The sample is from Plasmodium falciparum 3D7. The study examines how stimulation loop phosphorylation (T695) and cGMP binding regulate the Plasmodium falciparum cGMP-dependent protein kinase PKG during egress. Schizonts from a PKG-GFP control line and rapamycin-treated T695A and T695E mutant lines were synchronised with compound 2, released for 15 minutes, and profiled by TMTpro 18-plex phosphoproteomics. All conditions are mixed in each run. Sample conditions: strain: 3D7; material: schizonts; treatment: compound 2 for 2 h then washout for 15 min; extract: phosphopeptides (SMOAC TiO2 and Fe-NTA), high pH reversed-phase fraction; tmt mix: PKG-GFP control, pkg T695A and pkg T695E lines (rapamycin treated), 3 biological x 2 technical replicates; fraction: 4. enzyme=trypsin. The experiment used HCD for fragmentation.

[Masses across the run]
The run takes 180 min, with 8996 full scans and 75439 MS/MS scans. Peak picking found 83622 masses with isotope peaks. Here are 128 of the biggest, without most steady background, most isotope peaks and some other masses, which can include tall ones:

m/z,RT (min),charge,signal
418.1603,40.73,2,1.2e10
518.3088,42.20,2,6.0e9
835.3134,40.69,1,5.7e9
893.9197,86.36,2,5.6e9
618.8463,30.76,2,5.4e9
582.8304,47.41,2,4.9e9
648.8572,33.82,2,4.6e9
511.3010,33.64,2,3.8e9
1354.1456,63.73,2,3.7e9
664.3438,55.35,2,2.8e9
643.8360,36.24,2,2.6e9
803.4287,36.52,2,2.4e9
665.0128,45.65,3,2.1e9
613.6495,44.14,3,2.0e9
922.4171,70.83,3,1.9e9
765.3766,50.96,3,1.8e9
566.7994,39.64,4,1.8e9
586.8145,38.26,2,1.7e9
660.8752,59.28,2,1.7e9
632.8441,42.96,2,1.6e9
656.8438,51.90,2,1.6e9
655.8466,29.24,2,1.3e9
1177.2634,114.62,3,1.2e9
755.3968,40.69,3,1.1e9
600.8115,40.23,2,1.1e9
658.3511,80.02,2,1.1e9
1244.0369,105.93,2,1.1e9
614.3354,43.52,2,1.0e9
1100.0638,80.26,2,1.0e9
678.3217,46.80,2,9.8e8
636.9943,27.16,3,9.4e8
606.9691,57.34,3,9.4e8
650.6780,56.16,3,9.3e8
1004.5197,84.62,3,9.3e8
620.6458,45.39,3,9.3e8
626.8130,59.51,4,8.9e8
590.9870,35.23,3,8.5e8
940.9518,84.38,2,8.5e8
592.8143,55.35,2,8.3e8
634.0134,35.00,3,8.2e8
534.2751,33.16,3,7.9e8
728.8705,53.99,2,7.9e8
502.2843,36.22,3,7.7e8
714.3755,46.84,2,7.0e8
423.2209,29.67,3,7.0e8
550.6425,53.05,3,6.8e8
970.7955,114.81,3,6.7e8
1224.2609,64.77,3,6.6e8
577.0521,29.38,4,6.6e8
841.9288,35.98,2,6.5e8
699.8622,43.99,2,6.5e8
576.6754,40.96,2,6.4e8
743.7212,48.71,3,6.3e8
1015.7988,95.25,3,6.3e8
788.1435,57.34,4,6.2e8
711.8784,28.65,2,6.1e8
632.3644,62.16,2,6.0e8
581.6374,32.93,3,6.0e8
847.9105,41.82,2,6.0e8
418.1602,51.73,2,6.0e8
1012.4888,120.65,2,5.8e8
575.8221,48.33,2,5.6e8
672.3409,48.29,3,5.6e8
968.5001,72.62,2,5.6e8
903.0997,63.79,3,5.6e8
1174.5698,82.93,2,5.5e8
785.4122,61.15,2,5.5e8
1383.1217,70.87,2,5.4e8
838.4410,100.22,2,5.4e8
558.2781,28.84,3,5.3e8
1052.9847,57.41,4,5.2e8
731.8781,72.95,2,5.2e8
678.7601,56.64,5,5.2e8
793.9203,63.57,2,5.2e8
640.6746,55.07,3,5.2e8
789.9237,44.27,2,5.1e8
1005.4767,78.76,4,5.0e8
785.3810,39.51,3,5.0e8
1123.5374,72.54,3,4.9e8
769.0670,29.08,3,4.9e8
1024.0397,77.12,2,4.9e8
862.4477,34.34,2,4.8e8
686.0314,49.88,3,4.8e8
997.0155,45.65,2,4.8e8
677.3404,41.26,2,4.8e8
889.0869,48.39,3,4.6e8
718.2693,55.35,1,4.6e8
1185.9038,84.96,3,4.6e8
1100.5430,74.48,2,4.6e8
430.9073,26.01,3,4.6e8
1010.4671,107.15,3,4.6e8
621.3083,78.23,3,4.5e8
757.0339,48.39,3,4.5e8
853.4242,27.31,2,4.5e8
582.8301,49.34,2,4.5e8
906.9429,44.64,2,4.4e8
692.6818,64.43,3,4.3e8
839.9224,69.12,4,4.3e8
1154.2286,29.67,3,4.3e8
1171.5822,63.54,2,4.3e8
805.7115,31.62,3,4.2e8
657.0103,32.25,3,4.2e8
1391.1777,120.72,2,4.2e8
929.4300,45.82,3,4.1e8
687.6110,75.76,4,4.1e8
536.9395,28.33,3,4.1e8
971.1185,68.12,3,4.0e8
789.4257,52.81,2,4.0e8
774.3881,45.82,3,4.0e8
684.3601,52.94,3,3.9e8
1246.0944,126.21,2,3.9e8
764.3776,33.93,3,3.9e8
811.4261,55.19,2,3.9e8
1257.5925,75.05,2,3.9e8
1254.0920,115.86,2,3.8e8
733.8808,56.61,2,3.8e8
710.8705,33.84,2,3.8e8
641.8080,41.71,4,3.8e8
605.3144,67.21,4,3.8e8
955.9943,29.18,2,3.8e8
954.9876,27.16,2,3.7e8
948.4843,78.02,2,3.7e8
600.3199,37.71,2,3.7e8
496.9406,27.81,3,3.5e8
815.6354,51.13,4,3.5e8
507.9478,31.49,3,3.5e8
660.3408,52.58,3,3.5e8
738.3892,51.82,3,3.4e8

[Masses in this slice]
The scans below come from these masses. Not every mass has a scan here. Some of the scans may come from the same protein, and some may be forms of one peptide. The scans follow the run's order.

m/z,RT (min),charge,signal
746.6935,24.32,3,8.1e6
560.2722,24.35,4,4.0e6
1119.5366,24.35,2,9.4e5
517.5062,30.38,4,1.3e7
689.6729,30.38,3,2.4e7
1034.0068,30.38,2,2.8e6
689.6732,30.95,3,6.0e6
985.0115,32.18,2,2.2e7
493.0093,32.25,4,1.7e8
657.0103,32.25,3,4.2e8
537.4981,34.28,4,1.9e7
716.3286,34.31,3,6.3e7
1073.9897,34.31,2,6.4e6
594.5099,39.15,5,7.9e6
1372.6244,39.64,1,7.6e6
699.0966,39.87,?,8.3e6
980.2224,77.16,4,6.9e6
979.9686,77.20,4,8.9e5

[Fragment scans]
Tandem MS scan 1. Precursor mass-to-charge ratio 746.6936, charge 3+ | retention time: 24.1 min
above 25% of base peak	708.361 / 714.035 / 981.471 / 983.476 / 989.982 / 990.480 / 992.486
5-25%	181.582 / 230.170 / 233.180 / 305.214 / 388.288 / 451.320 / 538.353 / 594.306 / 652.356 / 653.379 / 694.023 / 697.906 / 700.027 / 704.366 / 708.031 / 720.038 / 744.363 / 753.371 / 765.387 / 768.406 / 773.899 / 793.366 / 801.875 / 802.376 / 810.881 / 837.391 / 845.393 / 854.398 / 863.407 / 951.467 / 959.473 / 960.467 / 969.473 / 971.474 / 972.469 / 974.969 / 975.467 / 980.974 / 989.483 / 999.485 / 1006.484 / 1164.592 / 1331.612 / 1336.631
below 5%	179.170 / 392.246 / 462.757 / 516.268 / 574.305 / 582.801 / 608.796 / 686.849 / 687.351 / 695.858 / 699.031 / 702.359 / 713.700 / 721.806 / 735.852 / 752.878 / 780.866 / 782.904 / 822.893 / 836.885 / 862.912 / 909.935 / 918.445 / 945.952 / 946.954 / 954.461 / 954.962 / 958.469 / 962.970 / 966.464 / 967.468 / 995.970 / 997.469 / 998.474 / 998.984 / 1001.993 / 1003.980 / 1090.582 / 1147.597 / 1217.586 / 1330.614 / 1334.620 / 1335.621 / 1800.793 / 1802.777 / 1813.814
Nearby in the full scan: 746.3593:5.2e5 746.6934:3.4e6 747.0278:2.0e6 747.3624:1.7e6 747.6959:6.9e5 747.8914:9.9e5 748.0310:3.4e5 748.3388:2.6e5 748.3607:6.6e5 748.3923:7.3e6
Sequence: [+304.2071]-SSDNERGPS[+79.9663]RDDSK[+304.2071]
Est. probability: 0.99
Protein: Transformer-2 protein homolog beta, putative (PF3D7_1002400.1, Q8IK12)
Annotated peaks: 305.21 (whole tag), 392.25 (b1), 451.32 (y1), 462.76 (y5^2), 538.35 (y2), 574.31 (y8-H3PO4^2), 594.31 (b3), 608.80 (b9-H3PO4^2), 652.36 (y9-H3PO4^2), 653.38 (y3), 686.85 (b10-H3PO4^2), 687.35 (b10-H3PO4^2 13C), 714.04 (p-H3PO4^3), 744.36 (b11-H3PO4^2), 768.41 (y4), 773.90 (y11-H3PO4^2), 801.88 (b12-H3PO4^2), 802.38 (b12-H3PO4^2 13C), 822.89 (y11^2), 837.39 (b5), 845.39 (b13-H3PO4^2), 1090.58 (y7-H3PO4), 1147.60 (y8-H3PO4)

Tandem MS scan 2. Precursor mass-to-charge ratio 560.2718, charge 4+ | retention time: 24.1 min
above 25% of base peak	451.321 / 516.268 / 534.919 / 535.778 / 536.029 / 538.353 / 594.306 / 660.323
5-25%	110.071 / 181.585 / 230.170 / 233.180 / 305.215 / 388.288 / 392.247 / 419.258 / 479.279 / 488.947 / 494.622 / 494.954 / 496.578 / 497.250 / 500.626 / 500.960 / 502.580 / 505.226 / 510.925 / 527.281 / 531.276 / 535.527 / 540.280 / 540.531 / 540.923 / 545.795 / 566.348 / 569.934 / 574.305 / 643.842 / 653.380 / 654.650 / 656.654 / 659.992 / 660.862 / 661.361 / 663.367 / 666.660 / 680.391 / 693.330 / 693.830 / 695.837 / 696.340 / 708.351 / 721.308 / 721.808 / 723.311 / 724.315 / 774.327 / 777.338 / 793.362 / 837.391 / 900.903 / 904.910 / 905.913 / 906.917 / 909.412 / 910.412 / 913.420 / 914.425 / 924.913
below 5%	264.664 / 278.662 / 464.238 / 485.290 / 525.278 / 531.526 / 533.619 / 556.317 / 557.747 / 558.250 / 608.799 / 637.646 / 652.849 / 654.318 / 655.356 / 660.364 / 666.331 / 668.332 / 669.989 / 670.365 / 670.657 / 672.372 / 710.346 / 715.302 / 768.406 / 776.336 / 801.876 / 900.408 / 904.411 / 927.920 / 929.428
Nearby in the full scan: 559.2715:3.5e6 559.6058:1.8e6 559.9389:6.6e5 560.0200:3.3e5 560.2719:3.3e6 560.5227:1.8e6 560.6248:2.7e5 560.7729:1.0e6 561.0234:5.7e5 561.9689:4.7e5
Same neutral mass as scan 1, at another charge and at about the same time. Shared peaks include scan 1's b1, b3, b5, y1, y2, y3 and y4.
Sequence: [+304.2071]-SSDNERGPS[+79.9663]RDDSK[+304.2071]
Est. probability: 0.99
Protein: Transformer-2 protein homolog beta, putative (PF3D7_1002400.1, Q8IK12)
Annotated peaks: 305.22 (whole tag), 392.25 (b1), 451.32 (y1), 479.28 (b2), 497.25 (b6^2), 535.78 (p-H3PO4^4), 536.03 (p-H3PO4^4 13C), 538.35 (y2), 545.80 (y7-H3PO4^2), 574.31 (y8-H3PO4^2), 594.31 (b3), 608.80 (b9-H3PO4^2), 653.38 (y3), 708.35 (b4), 768.41 (y4), 801.88 (b12-H3PO4^2), 837.39 (b5)

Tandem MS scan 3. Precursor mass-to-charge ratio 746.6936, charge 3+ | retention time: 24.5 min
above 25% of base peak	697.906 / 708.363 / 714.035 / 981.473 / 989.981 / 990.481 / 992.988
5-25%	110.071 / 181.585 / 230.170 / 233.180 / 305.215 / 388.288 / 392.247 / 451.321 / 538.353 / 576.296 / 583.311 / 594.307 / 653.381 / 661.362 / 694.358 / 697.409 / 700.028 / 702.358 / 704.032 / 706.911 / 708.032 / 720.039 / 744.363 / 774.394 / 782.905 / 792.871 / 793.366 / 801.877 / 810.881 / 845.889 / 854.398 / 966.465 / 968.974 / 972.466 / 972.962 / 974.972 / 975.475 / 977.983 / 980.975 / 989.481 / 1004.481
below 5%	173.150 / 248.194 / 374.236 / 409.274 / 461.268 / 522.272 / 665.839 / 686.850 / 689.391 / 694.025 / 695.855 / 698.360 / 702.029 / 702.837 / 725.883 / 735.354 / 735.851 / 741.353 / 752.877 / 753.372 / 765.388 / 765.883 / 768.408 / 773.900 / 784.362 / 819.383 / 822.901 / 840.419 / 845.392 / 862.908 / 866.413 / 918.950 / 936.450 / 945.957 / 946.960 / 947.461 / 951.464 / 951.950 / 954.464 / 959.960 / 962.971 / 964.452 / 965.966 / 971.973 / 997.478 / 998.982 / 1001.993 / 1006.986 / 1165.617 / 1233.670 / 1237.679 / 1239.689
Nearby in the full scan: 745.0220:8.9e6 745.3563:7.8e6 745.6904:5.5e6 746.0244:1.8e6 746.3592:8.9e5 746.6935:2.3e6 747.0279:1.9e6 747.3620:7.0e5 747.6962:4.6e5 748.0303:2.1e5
Same precursor as scan 1 and at about the same time. A modification may sit on another residue here, which would move the fragments between the two sites. The peaks in common include that scan's b1, y1, y2, y3 and y4.
Sequence: [+304.2071]-SS[+79.9663]DNERGPSRDDSK[+304.2071]
Est. probability: 0.95
Protein: Transformer-2 protein homolog beta, putative (PF3D7_1002400.1, Q8IK12)
Annotated peaks: 305.22 (whole tag), 392.25 (b1), 451.32 (y1), 461.27 (b2-H3PO4), 522.27 (y11^3), 538.35 (y2), 576.30 (b3-H3PO4), 583.31 (y8^2), 653.38 (y3), 661.36 (y9^2), 686.85 (b10-H3PO4^2), 714.04 (p-H3PO4^3), 725.88 (y10^2), 744.36 (b11-H3PO4^2), 768.41 (y4), 773.90 (y11-H2O^2), 774.39 (y11-NH3^2), 782.91 (y11^2), 801.88 (b12-H3PO4^2), 819.38 (b5-H3PO4), 840.42 (y12^2), 845.39 (b13-H3PO4^2), 845.89 (b13-H3PO4^2 13C), 975.48 (b6-H3PO4), 1165.62 (y8)

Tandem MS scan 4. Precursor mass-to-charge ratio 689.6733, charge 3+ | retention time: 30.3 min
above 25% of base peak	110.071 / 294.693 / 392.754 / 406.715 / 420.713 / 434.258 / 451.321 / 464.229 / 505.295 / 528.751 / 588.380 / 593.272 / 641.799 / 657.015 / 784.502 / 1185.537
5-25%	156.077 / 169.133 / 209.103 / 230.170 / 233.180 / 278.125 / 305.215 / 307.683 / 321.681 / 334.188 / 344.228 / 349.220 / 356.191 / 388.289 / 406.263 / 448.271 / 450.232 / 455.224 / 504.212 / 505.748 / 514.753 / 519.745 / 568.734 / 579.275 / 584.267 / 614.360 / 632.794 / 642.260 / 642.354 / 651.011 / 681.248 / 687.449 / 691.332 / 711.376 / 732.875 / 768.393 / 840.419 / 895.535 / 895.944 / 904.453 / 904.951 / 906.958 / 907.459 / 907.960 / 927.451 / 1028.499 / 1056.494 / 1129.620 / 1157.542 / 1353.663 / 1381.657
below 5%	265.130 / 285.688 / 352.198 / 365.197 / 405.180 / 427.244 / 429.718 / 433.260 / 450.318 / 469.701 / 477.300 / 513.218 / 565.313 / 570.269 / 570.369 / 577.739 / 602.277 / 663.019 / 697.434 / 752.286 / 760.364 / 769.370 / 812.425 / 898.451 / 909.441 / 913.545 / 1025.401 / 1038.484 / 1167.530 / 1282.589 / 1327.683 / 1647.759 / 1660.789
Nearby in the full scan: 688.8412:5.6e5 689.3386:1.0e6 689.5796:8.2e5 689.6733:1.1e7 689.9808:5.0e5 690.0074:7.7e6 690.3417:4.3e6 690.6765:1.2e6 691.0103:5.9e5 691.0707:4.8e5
Sequence: [+304.2071]-EAHS[+79.9663]ESEEPVHK[+304.2071]
Est. probability: 0.99
Protein: Transformer-2 protein homolog beta, putative (PF3D7_1002400.1, Q8IK12)
Annotated peaks: 110.07 (imm. H), 209.10 (internal AH), 294.69 (y2^2), 305.22 (whole tag), 321.68 (b3^2), 334.19 (internal PVH), 344.23 (y3^2), 356.19 (b4-H3PO4^2), 392.75 (y4^2), 405.18 (b4^2), 406.26 (a1), 420.71 (b5-H3PO4^2), 434.26 (b1), 448.27 (y5-H2O^2), 451.32 (y1), 464.23 (b6-H3PO4^2), 469.70 (b5^2), 477.30 (a2), 504.21 (b6-H2O^2), 505.30 (b2), 513.22 (b6^2), 528.75 (b7-H3PO4^2), 565.31 (y7^2), 568.73 (b7-H2O^2), 570.37 (y2-H2O), 577.74 (b7^2), 588.38 (y2), 593.27 (b8-H3PO4^2), 614.36 (a3), 641.80 (b9-H3PO4^2), 642.26 (b8^2), 642.35 (b3), 657.02 (p-H3PO4^3), 687.45 (y3), 691.33 (b10-H3PO4^2), 711.38 (b4-H3PO4), 732.88 (y10-H3PO4^2), 768.39 (y11-H3PO4^2), 784.50 (y4), 840.42 (b5-H3PO4), 895.54 (y5-H2O), 913.55 (y5), 927.45 (b6-H3PO4), 1056.49 (b7-H3PO4), 1129.62 (y7), 1185.54 (b8-H3PO4), 1282.59 (b9-H3PO4), 1327.68 (y9-H3PO4), 1381.66 (b10-H3PO4)

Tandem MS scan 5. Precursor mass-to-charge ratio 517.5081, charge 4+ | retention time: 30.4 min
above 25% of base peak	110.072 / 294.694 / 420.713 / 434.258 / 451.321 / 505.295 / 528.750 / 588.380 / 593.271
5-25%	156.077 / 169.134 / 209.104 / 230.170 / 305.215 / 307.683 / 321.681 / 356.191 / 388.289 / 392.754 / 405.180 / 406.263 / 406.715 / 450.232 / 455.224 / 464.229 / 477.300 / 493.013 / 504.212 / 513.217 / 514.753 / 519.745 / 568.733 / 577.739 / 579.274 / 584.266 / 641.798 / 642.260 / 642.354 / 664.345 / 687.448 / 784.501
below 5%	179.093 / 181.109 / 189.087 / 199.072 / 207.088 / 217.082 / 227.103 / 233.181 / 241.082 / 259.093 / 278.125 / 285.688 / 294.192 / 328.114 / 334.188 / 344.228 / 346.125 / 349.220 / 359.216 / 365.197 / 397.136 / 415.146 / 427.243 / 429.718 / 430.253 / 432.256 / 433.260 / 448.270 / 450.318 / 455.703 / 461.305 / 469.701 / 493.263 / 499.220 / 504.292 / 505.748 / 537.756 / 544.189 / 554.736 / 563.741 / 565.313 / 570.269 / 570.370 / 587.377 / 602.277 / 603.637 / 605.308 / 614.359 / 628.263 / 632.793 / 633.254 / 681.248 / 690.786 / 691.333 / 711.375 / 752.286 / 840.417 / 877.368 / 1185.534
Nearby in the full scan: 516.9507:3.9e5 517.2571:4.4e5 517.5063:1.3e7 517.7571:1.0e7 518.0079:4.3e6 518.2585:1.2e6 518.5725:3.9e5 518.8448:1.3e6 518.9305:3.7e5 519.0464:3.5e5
Same neutral mass as scan 4, in a different charge state and at about the same time. Recurring here: that scan's y1, y2, y2^2, y3, y3^2, y4, y4^2 and y7^2.
Sequence: [+304.2071]-EAHS[+79.9663]ESEEPVHK[+304.2071]
Est. probability: 0.99
Protein: Transformer-2 protein homolog beta, putative (PF3D7_1002400.1, Q8IK12)
Annotated peaks: 110.07 (imm. H), 181.11 (internal AH-CO), 189.09 (internal ES-CO), 199.07 (internal ES-H2O), 209.10 (internal AH), 217.08 (internal ES), 227.10 (internal EP), 241.08 (internal EE-H2O), 259.09 (internal EE), 294.69 (y2^2), 305.22 (whole tag), 321.68 (b3^2), 328.11 (internal ESE-H2O), 334.19 (internal PVH), 344.23 (y3^2), 346.13 (internal ESE), 356.19 (b4-H3PO4^2), 392.75 (y4^2), 405.18 (b4^2), 406.26 (a1), 420.71 (b5-H3PO4^2), 434.26 (b1), 448.27 (y5-H2O^2), 451.32 (y1), 464.23 (b6-H3PO4^2), 469.70 (b5^2), 477.30 (a2), 493.01 (p-H3PO4^4), 493.26 (p-H3PO4^4 13C), 504.21 (b6-H2O^2), 505.30 (b2), 513.22 (b6^2), 528.75 (b7-H3PO4^2), 565.31 (y7^2), 568.73 (b7-H2O^2), 570.37 (y2-H2O), 577.74 (b7^2), 588.38 (y2), 593.27 (b8-H3PO4^2), 614.36 (a3), 633.25 (b8-H2O^2), 641.80 (b9-H3PO4^2), 642.26 (b8^2), 642.35 (b3), 664.35 (y9-H3PO4^2), 687.45 (y3), 690.79 (b9^2), 691.33 (b10-H3PO4^2), 711.38 (b4-H3PO4), 784.50 (y4), 840.42 (b5-H3PO4), 1185.53 (b8-H3PO4)

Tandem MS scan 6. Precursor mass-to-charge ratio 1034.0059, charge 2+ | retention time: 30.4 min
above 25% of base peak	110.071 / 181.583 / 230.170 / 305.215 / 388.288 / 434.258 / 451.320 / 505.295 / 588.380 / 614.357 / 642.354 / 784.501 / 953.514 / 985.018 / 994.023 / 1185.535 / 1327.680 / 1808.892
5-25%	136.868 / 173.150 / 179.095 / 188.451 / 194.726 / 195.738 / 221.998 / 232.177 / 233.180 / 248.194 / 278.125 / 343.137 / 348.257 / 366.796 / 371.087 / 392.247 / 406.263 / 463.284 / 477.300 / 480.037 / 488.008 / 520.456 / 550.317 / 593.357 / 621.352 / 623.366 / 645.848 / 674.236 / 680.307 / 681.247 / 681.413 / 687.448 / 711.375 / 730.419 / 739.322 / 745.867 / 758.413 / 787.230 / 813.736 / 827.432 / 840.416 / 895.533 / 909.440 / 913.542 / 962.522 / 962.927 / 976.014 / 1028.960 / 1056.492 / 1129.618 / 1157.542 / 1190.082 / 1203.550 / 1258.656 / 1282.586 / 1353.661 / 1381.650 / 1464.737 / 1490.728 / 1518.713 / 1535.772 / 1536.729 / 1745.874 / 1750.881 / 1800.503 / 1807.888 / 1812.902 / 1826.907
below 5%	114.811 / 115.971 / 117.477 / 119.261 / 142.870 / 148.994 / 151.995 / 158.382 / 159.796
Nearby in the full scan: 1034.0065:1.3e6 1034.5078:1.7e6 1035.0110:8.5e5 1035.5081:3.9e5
Same neutral mass as scan 4, in a different charge state and at about the same time. Shared peaks include that scan's b2, b3, y1, y2, y3, y4, y5 and y7.
Sequence: [+304.2071]-EAHS[+79.9663]ESEEPVHK[+304.2071]
Est. probability: 0.99
Protein: Transformer-2 protein homolog beta, putative (PF3D7_1002400.1, Q8IK12)
Annotated peaks: 110.07 (imm. H), 305.22 (whole tag), 406.26 (a1), 434.26 (b1), 451.32 (y1), 477.30 (a2), 505.30 (b2), 588.38 (y2), 614.36 (a3), 642.35 (b3), 687.45 (y3), 711.38 (b4-H3PO4), 784.50 (y4), 840.42 (b5-H3PO4), 895.53 (y5-H2O), 913.54 (y5), 985.02 (p-H3PO4^2), 1056.49 (b7-H3PO4), 1129.62 (y7), 1185.54 (b8-H3PO4), 1258.66 (y8), 1282.59 (b9-H3PO4), 1327.68 (y9-H3PO4), 1381.65 (b10-H3PO4), 1464.74 (y10-H3PO4), 1518.71 (b11-H3PO4), 1535.77 (y11-H3PO4)

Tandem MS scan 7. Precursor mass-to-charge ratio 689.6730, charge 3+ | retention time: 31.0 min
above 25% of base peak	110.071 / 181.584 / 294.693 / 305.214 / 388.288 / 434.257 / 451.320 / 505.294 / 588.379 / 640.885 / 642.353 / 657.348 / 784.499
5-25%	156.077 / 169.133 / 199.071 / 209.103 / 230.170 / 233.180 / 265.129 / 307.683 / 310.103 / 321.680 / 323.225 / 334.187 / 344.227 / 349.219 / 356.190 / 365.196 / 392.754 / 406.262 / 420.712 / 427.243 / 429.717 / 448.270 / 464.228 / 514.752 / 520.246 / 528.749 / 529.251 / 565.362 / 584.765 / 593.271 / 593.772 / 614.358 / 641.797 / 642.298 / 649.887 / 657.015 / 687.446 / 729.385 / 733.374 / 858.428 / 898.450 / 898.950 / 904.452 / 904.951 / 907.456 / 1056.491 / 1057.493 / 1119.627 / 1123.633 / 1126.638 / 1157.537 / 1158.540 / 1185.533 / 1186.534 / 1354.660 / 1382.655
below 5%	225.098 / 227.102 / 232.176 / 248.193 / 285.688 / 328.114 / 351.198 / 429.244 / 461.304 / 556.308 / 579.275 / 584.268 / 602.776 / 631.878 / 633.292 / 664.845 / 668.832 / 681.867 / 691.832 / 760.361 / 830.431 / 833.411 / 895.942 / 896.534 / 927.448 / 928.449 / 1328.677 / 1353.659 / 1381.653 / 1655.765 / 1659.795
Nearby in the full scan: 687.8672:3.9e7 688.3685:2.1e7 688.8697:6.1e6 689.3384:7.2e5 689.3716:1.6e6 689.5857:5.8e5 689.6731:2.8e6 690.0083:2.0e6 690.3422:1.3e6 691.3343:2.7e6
The same neutral mass as scan 6, in a different charge state. A modification may sit on another residue here, which would move the fragments between the two sites. Shared peaks include that scan's b1, b2, b3, y1, y2, y3 and y4.
Sequence: [+304.2071]-EAHSES[+79.9663]EEPVHK[+304.2071]
Est. probability: 0.99
Protein: Transformer-2 protein homolog beta, putative (PF3D7_1002400.1, Q8IK12)
Annotated peaks: 110.07 (imm. H), 209.10 (internal AH), 225.10 (internal HS), 227.10 (internal EP), 294.69 (y2^2), 305.21 (whole tag), 321.68 (b3^2), 334.19 (internal PVH), 344.23 (y3^2), 356.19 (b4-H2O^2), 365.20 (b4^2), 392.75 (y4^2), 406.26 (a1), 420.71 (b5-H2O^2), 429.72 (b5^2), 434.26 (b1), 448.27 (y5-H2O^2), 451.32 (y1), 464.23 (b6-H3PO4^2), 505.29 (b2), 528.75 (b7-H3PO4^2), 529.25 (b7-H3PO4^2 13C), 556.31 (y7-H3PO4^2), 588.38 (y2), 593.27 (b8-H3PO4^2), 593.77 (b8-H3PO4^2 13C), 614.36 (a3), 641.80 (b9-H3PO4^2), 642.35 (b3), 657.02 (p-H3PO4^3), 687.45 (y3), 729.39 (b4), 784.50 (y4), 830.43 (a5), 858.43 (b5), 927.45 (b6-H3PO4), 928.45 (b6-H3PO4 13C), 1056.49 (b7-H3PO4), 1057.49 (b7-H3PO4 13C), 1185.53 (b8-H3PO4), 1186.53 (b8-H3PO4 13C), 1381.65 (b10-H3PO4)

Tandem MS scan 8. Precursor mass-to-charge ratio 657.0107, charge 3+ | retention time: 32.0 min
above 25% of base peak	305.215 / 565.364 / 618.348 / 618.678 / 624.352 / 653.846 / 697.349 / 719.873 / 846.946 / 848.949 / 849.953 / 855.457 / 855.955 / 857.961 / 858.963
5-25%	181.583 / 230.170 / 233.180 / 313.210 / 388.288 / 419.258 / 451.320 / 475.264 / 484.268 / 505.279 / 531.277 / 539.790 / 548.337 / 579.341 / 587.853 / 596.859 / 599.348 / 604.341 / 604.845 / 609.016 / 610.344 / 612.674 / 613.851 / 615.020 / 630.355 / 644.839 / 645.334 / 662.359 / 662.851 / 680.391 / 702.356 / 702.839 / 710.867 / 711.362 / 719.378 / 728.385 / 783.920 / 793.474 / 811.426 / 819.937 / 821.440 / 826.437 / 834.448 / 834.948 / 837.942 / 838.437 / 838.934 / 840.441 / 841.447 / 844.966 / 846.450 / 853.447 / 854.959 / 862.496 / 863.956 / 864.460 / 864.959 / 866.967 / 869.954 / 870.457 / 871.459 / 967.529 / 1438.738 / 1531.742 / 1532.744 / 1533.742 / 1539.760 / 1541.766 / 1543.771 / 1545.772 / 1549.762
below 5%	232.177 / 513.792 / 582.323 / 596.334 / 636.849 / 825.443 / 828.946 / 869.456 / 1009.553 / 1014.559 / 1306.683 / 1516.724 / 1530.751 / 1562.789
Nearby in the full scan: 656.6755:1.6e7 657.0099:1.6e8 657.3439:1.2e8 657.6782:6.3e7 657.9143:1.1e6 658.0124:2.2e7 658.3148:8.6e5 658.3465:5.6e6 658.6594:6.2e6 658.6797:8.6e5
Sequence: [+304.2071]-NYDRRS[+79.9663]IDNK[+304.2071]
Est. probability: 0.99
Protein: Transformer-2 protein homolog beta, putative (PF3D7_1002400.1, Q8IK12)
Annotated peaks: 305.22 (whole tag), 419.26 (b1), 451.32 (y1), 505.28 (b5^2), 539.79 (b6-H3PO4^2), 548.34 (y2-NH3), 565.36 (y2), 582.32 (b2), 587.85 (y7-H3PO4^2), 596.33 (b7-H3PO4^2), 624.35 (p-H3PO4^3), 653.85 (b8-H3PO4^2), 680.39 (y3), 697.35 (b3), 702.84 (b8^2), 710.87 (b9-H3PO4^2), 793.47 (y4), 853.45 (b4), 862.50 (y5-H3PO4), 1009.55 (b5), 1306.68 (b8-H3PO4), 1532.74 (y9-H2O), 1533.74 (y9-NH3)

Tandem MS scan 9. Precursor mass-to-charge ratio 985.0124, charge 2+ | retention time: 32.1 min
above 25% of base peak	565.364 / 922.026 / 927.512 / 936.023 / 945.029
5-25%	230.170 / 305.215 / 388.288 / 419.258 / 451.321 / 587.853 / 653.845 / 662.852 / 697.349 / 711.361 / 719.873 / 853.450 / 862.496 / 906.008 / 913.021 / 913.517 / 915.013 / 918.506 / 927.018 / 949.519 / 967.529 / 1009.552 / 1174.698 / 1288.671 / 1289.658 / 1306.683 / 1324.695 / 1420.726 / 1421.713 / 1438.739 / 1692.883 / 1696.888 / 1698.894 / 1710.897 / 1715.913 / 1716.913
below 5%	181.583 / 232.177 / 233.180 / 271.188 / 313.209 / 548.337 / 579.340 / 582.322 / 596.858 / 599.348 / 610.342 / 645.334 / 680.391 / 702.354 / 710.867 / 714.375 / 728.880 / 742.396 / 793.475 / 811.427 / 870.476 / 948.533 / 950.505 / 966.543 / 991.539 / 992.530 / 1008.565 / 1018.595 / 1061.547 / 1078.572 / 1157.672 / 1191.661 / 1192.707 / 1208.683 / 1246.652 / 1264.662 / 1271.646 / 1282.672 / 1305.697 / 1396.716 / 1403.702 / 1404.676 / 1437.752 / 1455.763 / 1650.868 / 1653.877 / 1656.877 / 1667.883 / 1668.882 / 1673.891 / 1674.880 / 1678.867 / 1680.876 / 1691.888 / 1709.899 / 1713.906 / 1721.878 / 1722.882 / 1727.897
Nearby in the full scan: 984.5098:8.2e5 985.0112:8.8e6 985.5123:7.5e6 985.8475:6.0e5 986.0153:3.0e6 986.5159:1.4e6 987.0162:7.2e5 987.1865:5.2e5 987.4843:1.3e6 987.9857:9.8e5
Same neutral mass as scan 8, at another charge and at about the same time. Recurring here: scan 8's b2, b3, b4, b5, y1, y2, y3 and y4.
Sequence: [+304.2071]-NYDRRS[+79.9663]IDNK[+304.2071]
Est. probability: 0.99
Protein: Transformer-2 protein homolog beta, putative (PF3D7_1002400.1, Q8IK12)
Annotated peaks: 305.22 (whole tag), 419.26 (b1), 451.32 (y1), 548.34 (y2-NH3), 565.36 (y2), 582.32 (b2), 587.85 (y7-H3PO4^2), 653.85 (b8-H3PO4^2), 680.39 (y3), 697.35 (b3), 710.87 (b9-H3PO4^2), 793.48 (y4), 853.45 (b4), 862.50 (y5-H3PO4), 936.02 (p-H3PO4^2), 991.54 (b5-H2O), 992.53 (b5-NH3), 1009.55 (b5), 1018.60 (y6-H3PO4), 1078.57 (b6-H3PO4), 1174.70 (y7-H3PO4), 1191.66 (b7-H3PO4), 1306.68 (b8-H3PO4), 1420.73 (b9-H3PO4)

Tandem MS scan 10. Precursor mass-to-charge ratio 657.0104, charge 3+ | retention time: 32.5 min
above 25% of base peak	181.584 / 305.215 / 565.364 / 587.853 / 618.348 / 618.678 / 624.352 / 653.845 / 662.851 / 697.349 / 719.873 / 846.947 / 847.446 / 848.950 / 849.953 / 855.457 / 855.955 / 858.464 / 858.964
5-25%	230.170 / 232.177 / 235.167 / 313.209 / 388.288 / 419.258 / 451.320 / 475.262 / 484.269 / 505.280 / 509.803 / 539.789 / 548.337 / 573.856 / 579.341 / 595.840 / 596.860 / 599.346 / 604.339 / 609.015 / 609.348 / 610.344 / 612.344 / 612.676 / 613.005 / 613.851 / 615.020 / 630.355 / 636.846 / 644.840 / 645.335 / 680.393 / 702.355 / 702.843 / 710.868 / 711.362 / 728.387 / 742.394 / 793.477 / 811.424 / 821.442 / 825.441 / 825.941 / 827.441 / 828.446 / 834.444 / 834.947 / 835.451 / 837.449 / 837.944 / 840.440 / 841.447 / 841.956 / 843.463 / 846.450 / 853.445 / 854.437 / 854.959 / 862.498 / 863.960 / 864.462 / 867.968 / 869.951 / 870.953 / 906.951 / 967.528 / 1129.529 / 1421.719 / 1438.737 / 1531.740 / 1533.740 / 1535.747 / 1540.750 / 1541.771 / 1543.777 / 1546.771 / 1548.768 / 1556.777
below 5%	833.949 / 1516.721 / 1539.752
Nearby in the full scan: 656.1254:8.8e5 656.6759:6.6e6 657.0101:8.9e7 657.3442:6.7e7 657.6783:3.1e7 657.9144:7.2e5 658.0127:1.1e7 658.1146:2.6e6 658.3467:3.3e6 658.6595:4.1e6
Same neutral mass as scan 9, at another charge and at about the same time. The peaks in common include scan 9's b1, b3, b4, y1, y2, y3 and y4.
Sequence: [+304.2071]-NYDRRS[+79.9663]IDNK[+304.2071]
Est. probability: 0.99
Protein: Transformer-2 protein homolog beta, putative (PF3D7_1002400.1, Q8IK12)
Annotated peaks: 305.22 (whole tag), 419.26 (b1), 451.32 (y1), 505.28 (b5^2), 509.80 (y6-H3PO4^2), 539.79 (b6-H3PO4^2), 548.34 (y2-NH3), 565.36 (y2), 587.85 (y7-H3PO4^2), 624.35 (p-H3PO4^3), 636.85 (y7^2), 653.85 (b8-H3PO4^2), 680.39 (y3), 697.35 (b3), 710.87 (b9-H3PO4^2), 793.48 (y4), 853.45 (b4), 862.50 (y5-H3PO4), 1533.74 (y9-NH3)

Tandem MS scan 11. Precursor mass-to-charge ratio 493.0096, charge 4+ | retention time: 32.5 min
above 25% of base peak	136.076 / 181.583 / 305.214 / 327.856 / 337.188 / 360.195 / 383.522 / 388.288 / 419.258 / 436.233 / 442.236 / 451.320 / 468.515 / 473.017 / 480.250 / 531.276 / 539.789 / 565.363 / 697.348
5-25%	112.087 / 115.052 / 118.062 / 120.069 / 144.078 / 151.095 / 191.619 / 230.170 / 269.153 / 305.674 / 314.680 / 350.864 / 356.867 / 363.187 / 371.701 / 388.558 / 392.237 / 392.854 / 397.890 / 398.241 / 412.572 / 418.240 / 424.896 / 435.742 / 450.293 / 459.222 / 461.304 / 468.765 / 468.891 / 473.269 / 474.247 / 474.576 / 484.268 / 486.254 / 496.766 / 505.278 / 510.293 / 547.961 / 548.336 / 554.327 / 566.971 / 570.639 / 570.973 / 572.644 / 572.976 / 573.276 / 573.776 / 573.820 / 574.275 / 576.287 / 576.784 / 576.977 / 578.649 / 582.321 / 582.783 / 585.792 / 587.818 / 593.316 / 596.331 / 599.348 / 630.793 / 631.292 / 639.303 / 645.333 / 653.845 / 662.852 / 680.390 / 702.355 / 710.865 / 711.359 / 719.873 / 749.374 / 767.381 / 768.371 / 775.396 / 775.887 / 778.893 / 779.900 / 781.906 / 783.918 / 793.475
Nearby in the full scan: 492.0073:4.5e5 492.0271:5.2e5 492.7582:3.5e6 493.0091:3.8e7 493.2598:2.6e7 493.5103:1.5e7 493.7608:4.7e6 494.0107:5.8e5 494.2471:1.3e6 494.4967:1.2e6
Same neutral mass as scan 10, in a different charge state and at about the same time. Recurring here: that scan's b1, b3, b5^2, y1, y2, y3 and y4.
Sequence: [+304.2071]-NYDRRS[+79.9663]IDNK[+304.2071]
Est. probability: 0.99
Protein: Transformer-2 protein homolog beta, putative (PF3D7_1002400.1, Q8IK12)
Annotated peaks: 112.09 (imm. R-NH3), 136.08 (imm. Y), 305.21 (whole tag), 337.19 (b5^3), 392.85 (b6^3), 419.26 (b1), 424.90 (y7^3), 451.32 (y1), 468.52 (p-H3PO4^4), 468.77 (p-H3PO4^4 13C), 468.89 (b8^3), 496.77 (b5-NH3^2), 505.28 (b5^2), 539.79 (b6-H3PO4^2), 548.34 (y2-NH3), 554.33 (a2), 565.36 (y2), 582.32 (b2), 596.33 (b7-H3PO4^2), 653.85 (b8-H3PO4^2), 680.39 (y3), 697.35 (b3), 710.87 (b9-H3PO4^2), 775.89 (y9^2), 793.48 (y4)

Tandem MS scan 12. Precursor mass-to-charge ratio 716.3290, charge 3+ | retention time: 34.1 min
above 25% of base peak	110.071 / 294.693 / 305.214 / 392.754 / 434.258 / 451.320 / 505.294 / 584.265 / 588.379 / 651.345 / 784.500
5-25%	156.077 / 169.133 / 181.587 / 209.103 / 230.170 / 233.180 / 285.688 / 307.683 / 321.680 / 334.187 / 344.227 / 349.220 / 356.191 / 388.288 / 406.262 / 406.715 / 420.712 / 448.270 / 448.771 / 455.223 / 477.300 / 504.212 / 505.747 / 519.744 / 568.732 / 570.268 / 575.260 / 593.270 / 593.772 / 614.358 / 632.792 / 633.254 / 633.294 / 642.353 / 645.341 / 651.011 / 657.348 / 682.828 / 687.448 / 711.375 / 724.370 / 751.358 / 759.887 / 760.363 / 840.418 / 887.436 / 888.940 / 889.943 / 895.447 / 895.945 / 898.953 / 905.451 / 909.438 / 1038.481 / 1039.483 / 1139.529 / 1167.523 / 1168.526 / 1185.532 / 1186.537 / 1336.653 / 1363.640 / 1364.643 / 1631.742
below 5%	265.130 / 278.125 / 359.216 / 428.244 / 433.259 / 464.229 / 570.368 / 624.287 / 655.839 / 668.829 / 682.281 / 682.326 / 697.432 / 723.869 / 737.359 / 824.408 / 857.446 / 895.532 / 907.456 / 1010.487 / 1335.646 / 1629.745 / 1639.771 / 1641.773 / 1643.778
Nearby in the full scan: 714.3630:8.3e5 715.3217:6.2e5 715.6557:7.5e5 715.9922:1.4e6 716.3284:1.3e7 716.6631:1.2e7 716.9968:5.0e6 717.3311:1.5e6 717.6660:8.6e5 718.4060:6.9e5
Compared with scan 5, the neutral mass is about 79.96 Da heavier. Shared peaks include scan 5's b3^2, y1, y2, y2^2, y3, y3^2, y4 and y4^2.
Sequence: [+304.2071]-EAHS[+79.9663]ES[+79.9663]EEPVHK[+304.2071]
Est. probability: 0.99
Protein: Transformer-2 protein homolog beta, putative (PF3D7_1002400.1, Q8IK12)
Annotated peaks: 110.07 (imm. H), 209.10 (internal AH), 294.69 (y2^2), 305.21 (whole tag), 321.68 (b3^2), 334.19 (internal PVH), 344.23 (y3^2), 356.19 (b4-H3PO4^2), 392.75 (y4^2), 406.26 (a1), 420.71 (b5-H3PO4^2), 434.26 (b1), 448.27 (y5-H2O^2), 448.77 (y5-H2O^2 13C), 451.32 (y1), 477.30 (a2), 504.21 (b6-H3PO4^2), 505.29 (b2), 568.73 (b7-H3PO4^2), 570.37 (y2-H2O), 588.38 (y2), 614.36 (a3), 633.25 (b8-H3PO4^2), 642.35 (b3), 687.45 (y3), 711.38 (b4-H3PO4), 784.50 (y4), 840.42 (b5-H3PO4), 895.53 (y5-H2O)

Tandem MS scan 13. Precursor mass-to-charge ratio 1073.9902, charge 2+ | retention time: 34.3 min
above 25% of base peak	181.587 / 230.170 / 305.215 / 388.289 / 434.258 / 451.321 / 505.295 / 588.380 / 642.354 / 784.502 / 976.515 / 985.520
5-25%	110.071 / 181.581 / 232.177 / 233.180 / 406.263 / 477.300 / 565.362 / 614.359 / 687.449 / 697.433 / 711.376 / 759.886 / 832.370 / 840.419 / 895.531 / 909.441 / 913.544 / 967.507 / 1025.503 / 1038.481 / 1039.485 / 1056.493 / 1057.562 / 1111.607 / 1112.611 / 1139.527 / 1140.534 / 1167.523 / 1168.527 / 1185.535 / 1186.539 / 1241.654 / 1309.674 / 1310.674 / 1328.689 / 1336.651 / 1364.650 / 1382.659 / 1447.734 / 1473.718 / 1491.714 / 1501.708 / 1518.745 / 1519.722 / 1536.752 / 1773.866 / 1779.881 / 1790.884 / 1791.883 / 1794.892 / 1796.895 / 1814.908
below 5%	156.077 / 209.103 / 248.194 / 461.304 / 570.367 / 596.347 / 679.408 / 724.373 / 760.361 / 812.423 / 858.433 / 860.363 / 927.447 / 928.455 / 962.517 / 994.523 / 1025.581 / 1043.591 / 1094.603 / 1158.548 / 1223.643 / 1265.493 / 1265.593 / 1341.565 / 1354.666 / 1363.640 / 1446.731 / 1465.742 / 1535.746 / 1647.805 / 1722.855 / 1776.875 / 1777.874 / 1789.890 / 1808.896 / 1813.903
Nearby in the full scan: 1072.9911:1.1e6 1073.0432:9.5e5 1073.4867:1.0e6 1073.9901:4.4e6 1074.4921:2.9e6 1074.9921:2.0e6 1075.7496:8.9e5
Same neutral mass as scan 12, at another charge and at about the same time. Shared peaks include that scan's b1, b2, b3, y1, y2, y3 and y4.
Sequence: [+304.2071]-EAHS[+79.9663]ES[+79.9663]EEPVHK[+304.2071]
Est. probability: 0.99
Protein: Transformer-2 protein homolog beta, putative (PF3D7_1002400.1, Q8IK12)
Annotated peaks: 110.07 (imm. H), 305.22 (whole tag), 406.26 (a1), 434.26 (b1), 451.32 (y1), 477.30 (a2), 505.30 (b2), 570.37 (y2-H2O), 588.38 (y2), 614.36 (a3), 642.35 (b3), 687.45 (y3), 711.38 (b4-H3PO4), 784.50 (y4), 840.42 (b5-H3PO4), 895.53 (y5-H2O), 913.54 (y5), 1111.61 (y7-H3PO4), 1265.49 (b8-H3PO4)

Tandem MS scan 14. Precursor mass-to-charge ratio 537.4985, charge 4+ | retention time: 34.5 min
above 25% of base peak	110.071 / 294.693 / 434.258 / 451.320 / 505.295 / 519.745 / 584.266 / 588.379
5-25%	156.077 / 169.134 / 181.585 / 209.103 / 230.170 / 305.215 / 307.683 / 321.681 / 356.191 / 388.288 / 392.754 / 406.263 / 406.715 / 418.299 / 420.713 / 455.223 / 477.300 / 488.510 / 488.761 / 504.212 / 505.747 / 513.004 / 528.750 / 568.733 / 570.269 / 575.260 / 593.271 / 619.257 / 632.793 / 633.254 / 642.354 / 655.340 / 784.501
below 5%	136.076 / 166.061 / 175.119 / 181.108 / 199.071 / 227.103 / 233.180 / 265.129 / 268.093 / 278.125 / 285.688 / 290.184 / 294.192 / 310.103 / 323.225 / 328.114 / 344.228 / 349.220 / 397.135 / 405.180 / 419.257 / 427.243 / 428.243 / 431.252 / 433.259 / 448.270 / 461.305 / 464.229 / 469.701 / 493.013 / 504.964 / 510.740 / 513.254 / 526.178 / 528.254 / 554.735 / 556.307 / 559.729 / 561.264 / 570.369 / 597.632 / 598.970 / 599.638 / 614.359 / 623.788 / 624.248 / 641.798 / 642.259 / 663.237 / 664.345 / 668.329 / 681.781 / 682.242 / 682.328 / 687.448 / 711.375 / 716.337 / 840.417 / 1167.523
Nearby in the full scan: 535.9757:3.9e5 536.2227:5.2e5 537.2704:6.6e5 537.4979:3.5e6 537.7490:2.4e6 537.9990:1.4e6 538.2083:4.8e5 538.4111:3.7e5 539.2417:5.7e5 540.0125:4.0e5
The same neutral mass as scan 12, in a different charge state and at about the same time. Recurring here: scan 12's b3^2, y1, y2, y2^2, y3, y3^2, y4 and y4^2.
Sequence: [+304.2071]-EAHS[+79.9663]ES[+79.9663]EEPVHK[+304.2071]
Est. probability: 0.99
Protein: Transformer-2 protein homolog beta, putative (PF3D7_1002400.1, Q8IK12)
Annotated peaks: 110.07 (imm. H), 181.11 (internal AH-CO), 209.10 (internal AH), 227.10 (internal EP), 294.69 (y2^2), 305.22 (whole tag), 321.68 (b3^2), 344.23 (y3^2), 356.19 (b4-H3PO4^2), 392.75 (y4^2), 405.18 (b4^2), 406.26 (a1), 420.71 (b5-H3PO4^2), 434.26 (b1), 448.27 (y5-H2O^2), 451.32 (y1), 469.70 (b5^2), 477.30 (a2), 504.21 (b6-H3PO4^2), 505.30 (b2), 513.00 (p-H3PO4^4), 513.25 (p-H3PO4^4 13C), 556.31 (y7-H3PO4^2), 568.73 (b7-H3PO4^2), 570.37 (y2-H2O), 588.38 (y2), 614.36 (a3), 633.25 (b8-H3PO4^2), 642.35 (b3), 681.78 (b9-H3PO4^2), 682.24 (b8^2), 687.45 (y3), 711.38 (b4-H3PO4), 784.50 (y4), 840.42 (b5-H3PO4)

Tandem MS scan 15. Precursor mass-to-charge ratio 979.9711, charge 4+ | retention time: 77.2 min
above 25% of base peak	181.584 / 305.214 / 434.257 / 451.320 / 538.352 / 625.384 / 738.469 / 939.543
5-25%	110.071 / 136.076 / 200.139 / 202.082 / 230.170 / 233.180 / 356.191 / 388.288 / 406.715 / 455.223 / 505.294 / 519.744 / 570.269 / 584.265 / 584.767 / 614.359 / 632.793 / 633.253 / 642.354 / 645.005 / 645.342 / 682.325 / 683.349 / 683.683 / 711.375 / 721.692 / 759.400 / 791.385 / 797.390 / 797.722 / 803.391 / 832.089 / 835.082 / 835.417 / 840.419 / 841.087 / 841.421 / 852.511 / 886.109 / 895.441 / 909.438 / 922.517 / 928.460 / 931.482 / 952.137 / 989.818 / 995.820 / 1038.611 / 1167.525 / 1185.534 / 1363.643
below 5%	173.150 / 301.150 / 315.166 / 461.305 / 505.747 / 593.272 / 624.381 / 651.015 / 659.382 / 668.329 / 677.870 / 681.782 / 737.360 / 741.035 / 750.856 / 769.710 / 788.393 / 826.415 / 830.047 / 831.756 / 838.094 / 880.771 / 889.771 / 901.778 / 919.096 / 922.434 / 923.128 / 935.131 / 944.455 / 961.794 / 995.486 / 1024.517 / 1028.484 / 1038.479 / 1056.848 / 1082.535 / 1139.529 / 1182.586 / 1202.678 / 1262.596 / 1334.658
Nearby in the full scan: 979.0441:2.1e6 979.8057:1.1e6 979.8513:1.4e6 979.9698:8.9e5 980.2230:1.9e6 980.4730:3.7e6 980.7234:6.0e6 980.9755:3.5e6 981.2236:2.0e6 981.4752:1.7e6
Sequence: [+304.2071]-EAHS[+79.9663]ESEEPVHK[+304.2071]NDGS[+79.9663]TLYVSNLSSK[+304.2071]
Est. probability: 0.25
Competing matches: [+304.2071]-EAHS[+79.9663]ESEEPVHK[+304.2071]NDGSTLY[+79.9663]VSNLSSK[+304.2071] (confidence 0.25); [+304.2071]-EAHS[+79.9663]ES[+79.9663]EEPVHK[+304.2071]NDGSTLYVSNLSSK[+304.2071] (confidence 0.15); [+304.2071]-EAHS[+79.9663]ESEEPVHK[+304.2071]NDGST[+79.9663]LYVSNLSSK[+304.2071] (confidence 0.15)
Positional isomers that this scan does not fully resolve.
Protein: Transformer-2 protein homolog beta, putative (PF3D7_1002400.1, Q8IK12)
Annotated peaks (first sequence): 110.07 (imm. H), 136.08 (imm. Y), 202.08 (internal SN), 301.15 (internal VSN), 305.21 (whole tag), 315.17 (internal SNL), 356.19 (b4-H3PO4^2), 434.26 (b1), 451.32 (y1), 505.29 (b2), 538.35 (y2), 593.27 (b8-H3PO4^2), 614.36 (a3), 625.38 (y3), 633.25 (b8-H2O^2), 642.35 (b3), 681.78 (b9-H2O^2), 711.38 (b4-H3PO4), 738.47 (y4), 840.42 (b5-H3PO4), 852.51 (y5), 922.52 (y6-NH3), 939.54 (y6), 1038.61 (y7), 1139.53 (b14^2), 1185.53 (b8-H3PO4)

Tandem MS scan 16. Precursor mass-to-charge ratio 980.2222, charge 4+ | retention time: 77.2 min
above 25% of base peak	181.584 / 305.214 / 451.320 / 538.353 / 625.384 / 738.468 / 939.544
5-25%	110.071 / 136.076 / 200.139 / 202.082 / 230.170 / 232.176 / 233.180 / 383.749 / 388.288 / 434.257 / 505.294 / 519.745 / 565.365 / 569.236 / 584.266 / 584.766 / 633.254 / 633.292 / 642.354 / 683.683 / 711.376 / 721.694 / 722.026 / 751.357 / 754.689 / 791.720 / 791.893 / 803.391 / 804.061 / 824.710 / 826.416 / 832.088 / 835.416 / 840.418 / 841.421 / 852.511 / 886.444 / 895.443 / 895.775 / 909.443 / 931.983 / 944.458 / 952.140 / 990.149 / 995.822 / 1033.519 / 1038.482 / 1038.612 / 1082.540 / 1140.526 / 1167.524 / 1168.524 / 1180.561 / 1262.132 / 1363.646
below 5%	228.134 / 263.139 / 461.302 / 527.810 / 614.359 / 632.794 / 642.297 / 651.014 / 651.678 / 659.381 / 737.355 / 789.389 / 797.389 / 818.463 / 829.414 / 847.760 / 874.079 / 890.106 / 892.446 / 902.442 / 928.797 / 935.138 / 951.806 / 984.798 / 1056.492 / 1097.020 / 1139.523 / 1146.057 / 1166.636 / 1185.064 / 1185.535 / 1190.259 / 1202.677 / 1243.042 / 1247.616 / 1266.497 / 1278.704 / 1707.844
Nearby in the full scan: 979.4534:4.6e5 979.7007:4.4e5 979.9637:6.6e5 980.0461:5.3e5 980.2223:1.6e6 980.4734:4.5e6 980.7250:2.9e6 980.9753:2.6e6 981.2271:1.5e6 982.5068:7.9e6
Relative to scan 13, this peptide measures about 1770.89 Da heavier. Recurring here: scan 13's b1, b2, b3 and y1.
Sequence: [+304.2071]-EAHS[+79.9663]ESEEPVHK[+304.2071]N[+0.9840]DGS[+79.9663]TLYVSNLSSK[+304.2071]
Est. probability: 0.60
Competing matches: [+304.2071]-EAHS[+79.9663]ESEEPVHK[+304.2071]NDGS[+79.9663]TLYVSNLSSK[+304.2071] selected as M+1 (confidence 0.10); [+304.2071]-EAHS[+79.9663]ESEEPVHK[+304.2071]NDGSTLY[+79.9663]VSNLSSK[+304.2071] selected as M+1 (confidence 0.05)
Protein: Transformer-2 protein homolog beta, putative (PF3D7_1002400.1, Q8IK12), if the peptide is right
Annotated peaks (first sequence): 110.07 (imm. H), 136.08 (imm. Y), 200.14 (internal NL-CO), 202.08 (internal SN), 228.13 (internal NL), 263.14 (internal YV), 305.21 (whole tag), 434.26 (b1), 451.32 (y1), 505.29 (b2), 538.35 (y2), 614.36 (a3), 625.38 (y3), 633.25 (b8-H2O^2), 642.35 (b3), 711.38 (b4-H3PO4), 738.47 (y4), 840.42 (b5-H3PO4), 852.51 (y5), 939.54 (y6), 1033.52 (b13-H3PO4^2), 1038.61 (y7), 1056.49 (b7-H3PO4), 1185.54 (b8-H3PO4), 1243.04 (b16-H2O^2)

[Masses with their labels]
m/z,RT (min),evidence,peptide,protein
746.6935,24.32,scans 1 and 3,[+304.2071]-SSDNERGPS[+79.9663]RDDSK[+304.2071],"Transformer-2 protein homolog beta, putative (Q8IK12)"
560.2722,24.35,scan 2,[+304.2071]-SSDNERGPS[+79.9663]RDDSK[+304.2071],"Transformer-2 protein homolog beta, putative (Q8IK12)"
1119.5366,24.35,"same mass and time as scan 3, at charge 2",[+304.2071]-SS[+79.9663]DNERGPSRDDSK[+304.2071],"Transformer-2 protein homolog beta, putative (Q8IK12)"
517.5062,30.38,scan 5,[+304.2071]-EAHS[+79.9663]ESEEPVHK[+304.2071],"Transformer-2 protein homolog beta, putative (Q8IK12)"
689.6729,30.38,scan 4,[+304.2071]-EAHS[+79.9663]ESEEPVHK[+304.2071],"Transformer-2 protein homolog beta, putative (Q8IK12)"
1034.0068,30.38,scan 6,[+304.2071]-EAHS[+79.9663]ESEEPVHK[+304.2071],"Transformer-2 protein homolog beta, putative (Q8IK12)"
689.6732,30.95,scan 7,[+304.2071]-EAHSES[+79.9663]EEPVHK[+304.2071],"Transformer-2 protein homolog beta, putative (Q8IK12)"
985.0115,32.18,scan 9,[+304.2071]-NYDRRS[+79.9663]IDNK[+304.2071],"Transformer-2 protein homolog beta, putative (Q8IK12)"
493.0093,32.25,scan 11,[+304.2071]-NYDRRS[+79.9663]IDNK[+304.2071],"Transformer-2 protein homolog beta, putative (Q8IK12)"
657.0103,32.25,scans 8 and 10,[+304.2071]-NYDRRS[+79.9663]IDNK[+304.2071],"Transformer-2 protein homolog beta, putative (Q8IK12)"
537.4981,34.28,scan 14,[+304.2071]-EAHS[+79.9663]ES[+79.9663]EEPVHK[+304.2071],"Transformer-2 protein homolog beta, putative (Q8IK12)"
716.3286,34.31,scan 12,[+304.2071]-EAHS[+79.9663]ES[+79.9663]EEPVHK[+304.2071],"Transformer-2 protein homolog beta, putative (Q8IK12)"
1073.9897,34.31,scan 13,[+304.2071]-EAHS[+79.9663]ES[+79.9663]EEPVHK[+304.2071],"Transformer-2 protein homolog beta, putative (Q8IK12)"
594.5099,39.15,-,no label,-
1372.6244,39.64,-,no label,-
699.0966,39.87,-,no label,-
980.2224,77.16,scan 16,[+304.2071]-EAHS[+79.9663]ESEEPVHK[+304.2071]N[+0.9840]DGS[+79.9663]TLYVSNLSSK[+304.2071] (uncertain),"Transformer-2 protein homolog beta, putative (Q8IK12), if the peptide is right"
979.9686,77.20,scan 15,[+304.2071]-EAHS[+79.9663]ESEEPVHK[+304.2071]NDGS[+79.9663]TLYVSNLSSK[+304.2071] (site uncertain),"Transformer-2 protein homolog beta, putative (Q8IK12)"

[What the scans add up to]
- Scans 1, 2, 3, 4, 5, 6, 7, 8, 9, 10, 11, 12, 13, 14 and 15: 4 peptides of Transformer-2 protein homolog beta, putative (PF3D7_1002400.1, Q8IK12). These scans cover residues 5-30, 177-186 and 200-213 of its 248 residues. Scan 16 may belong here too.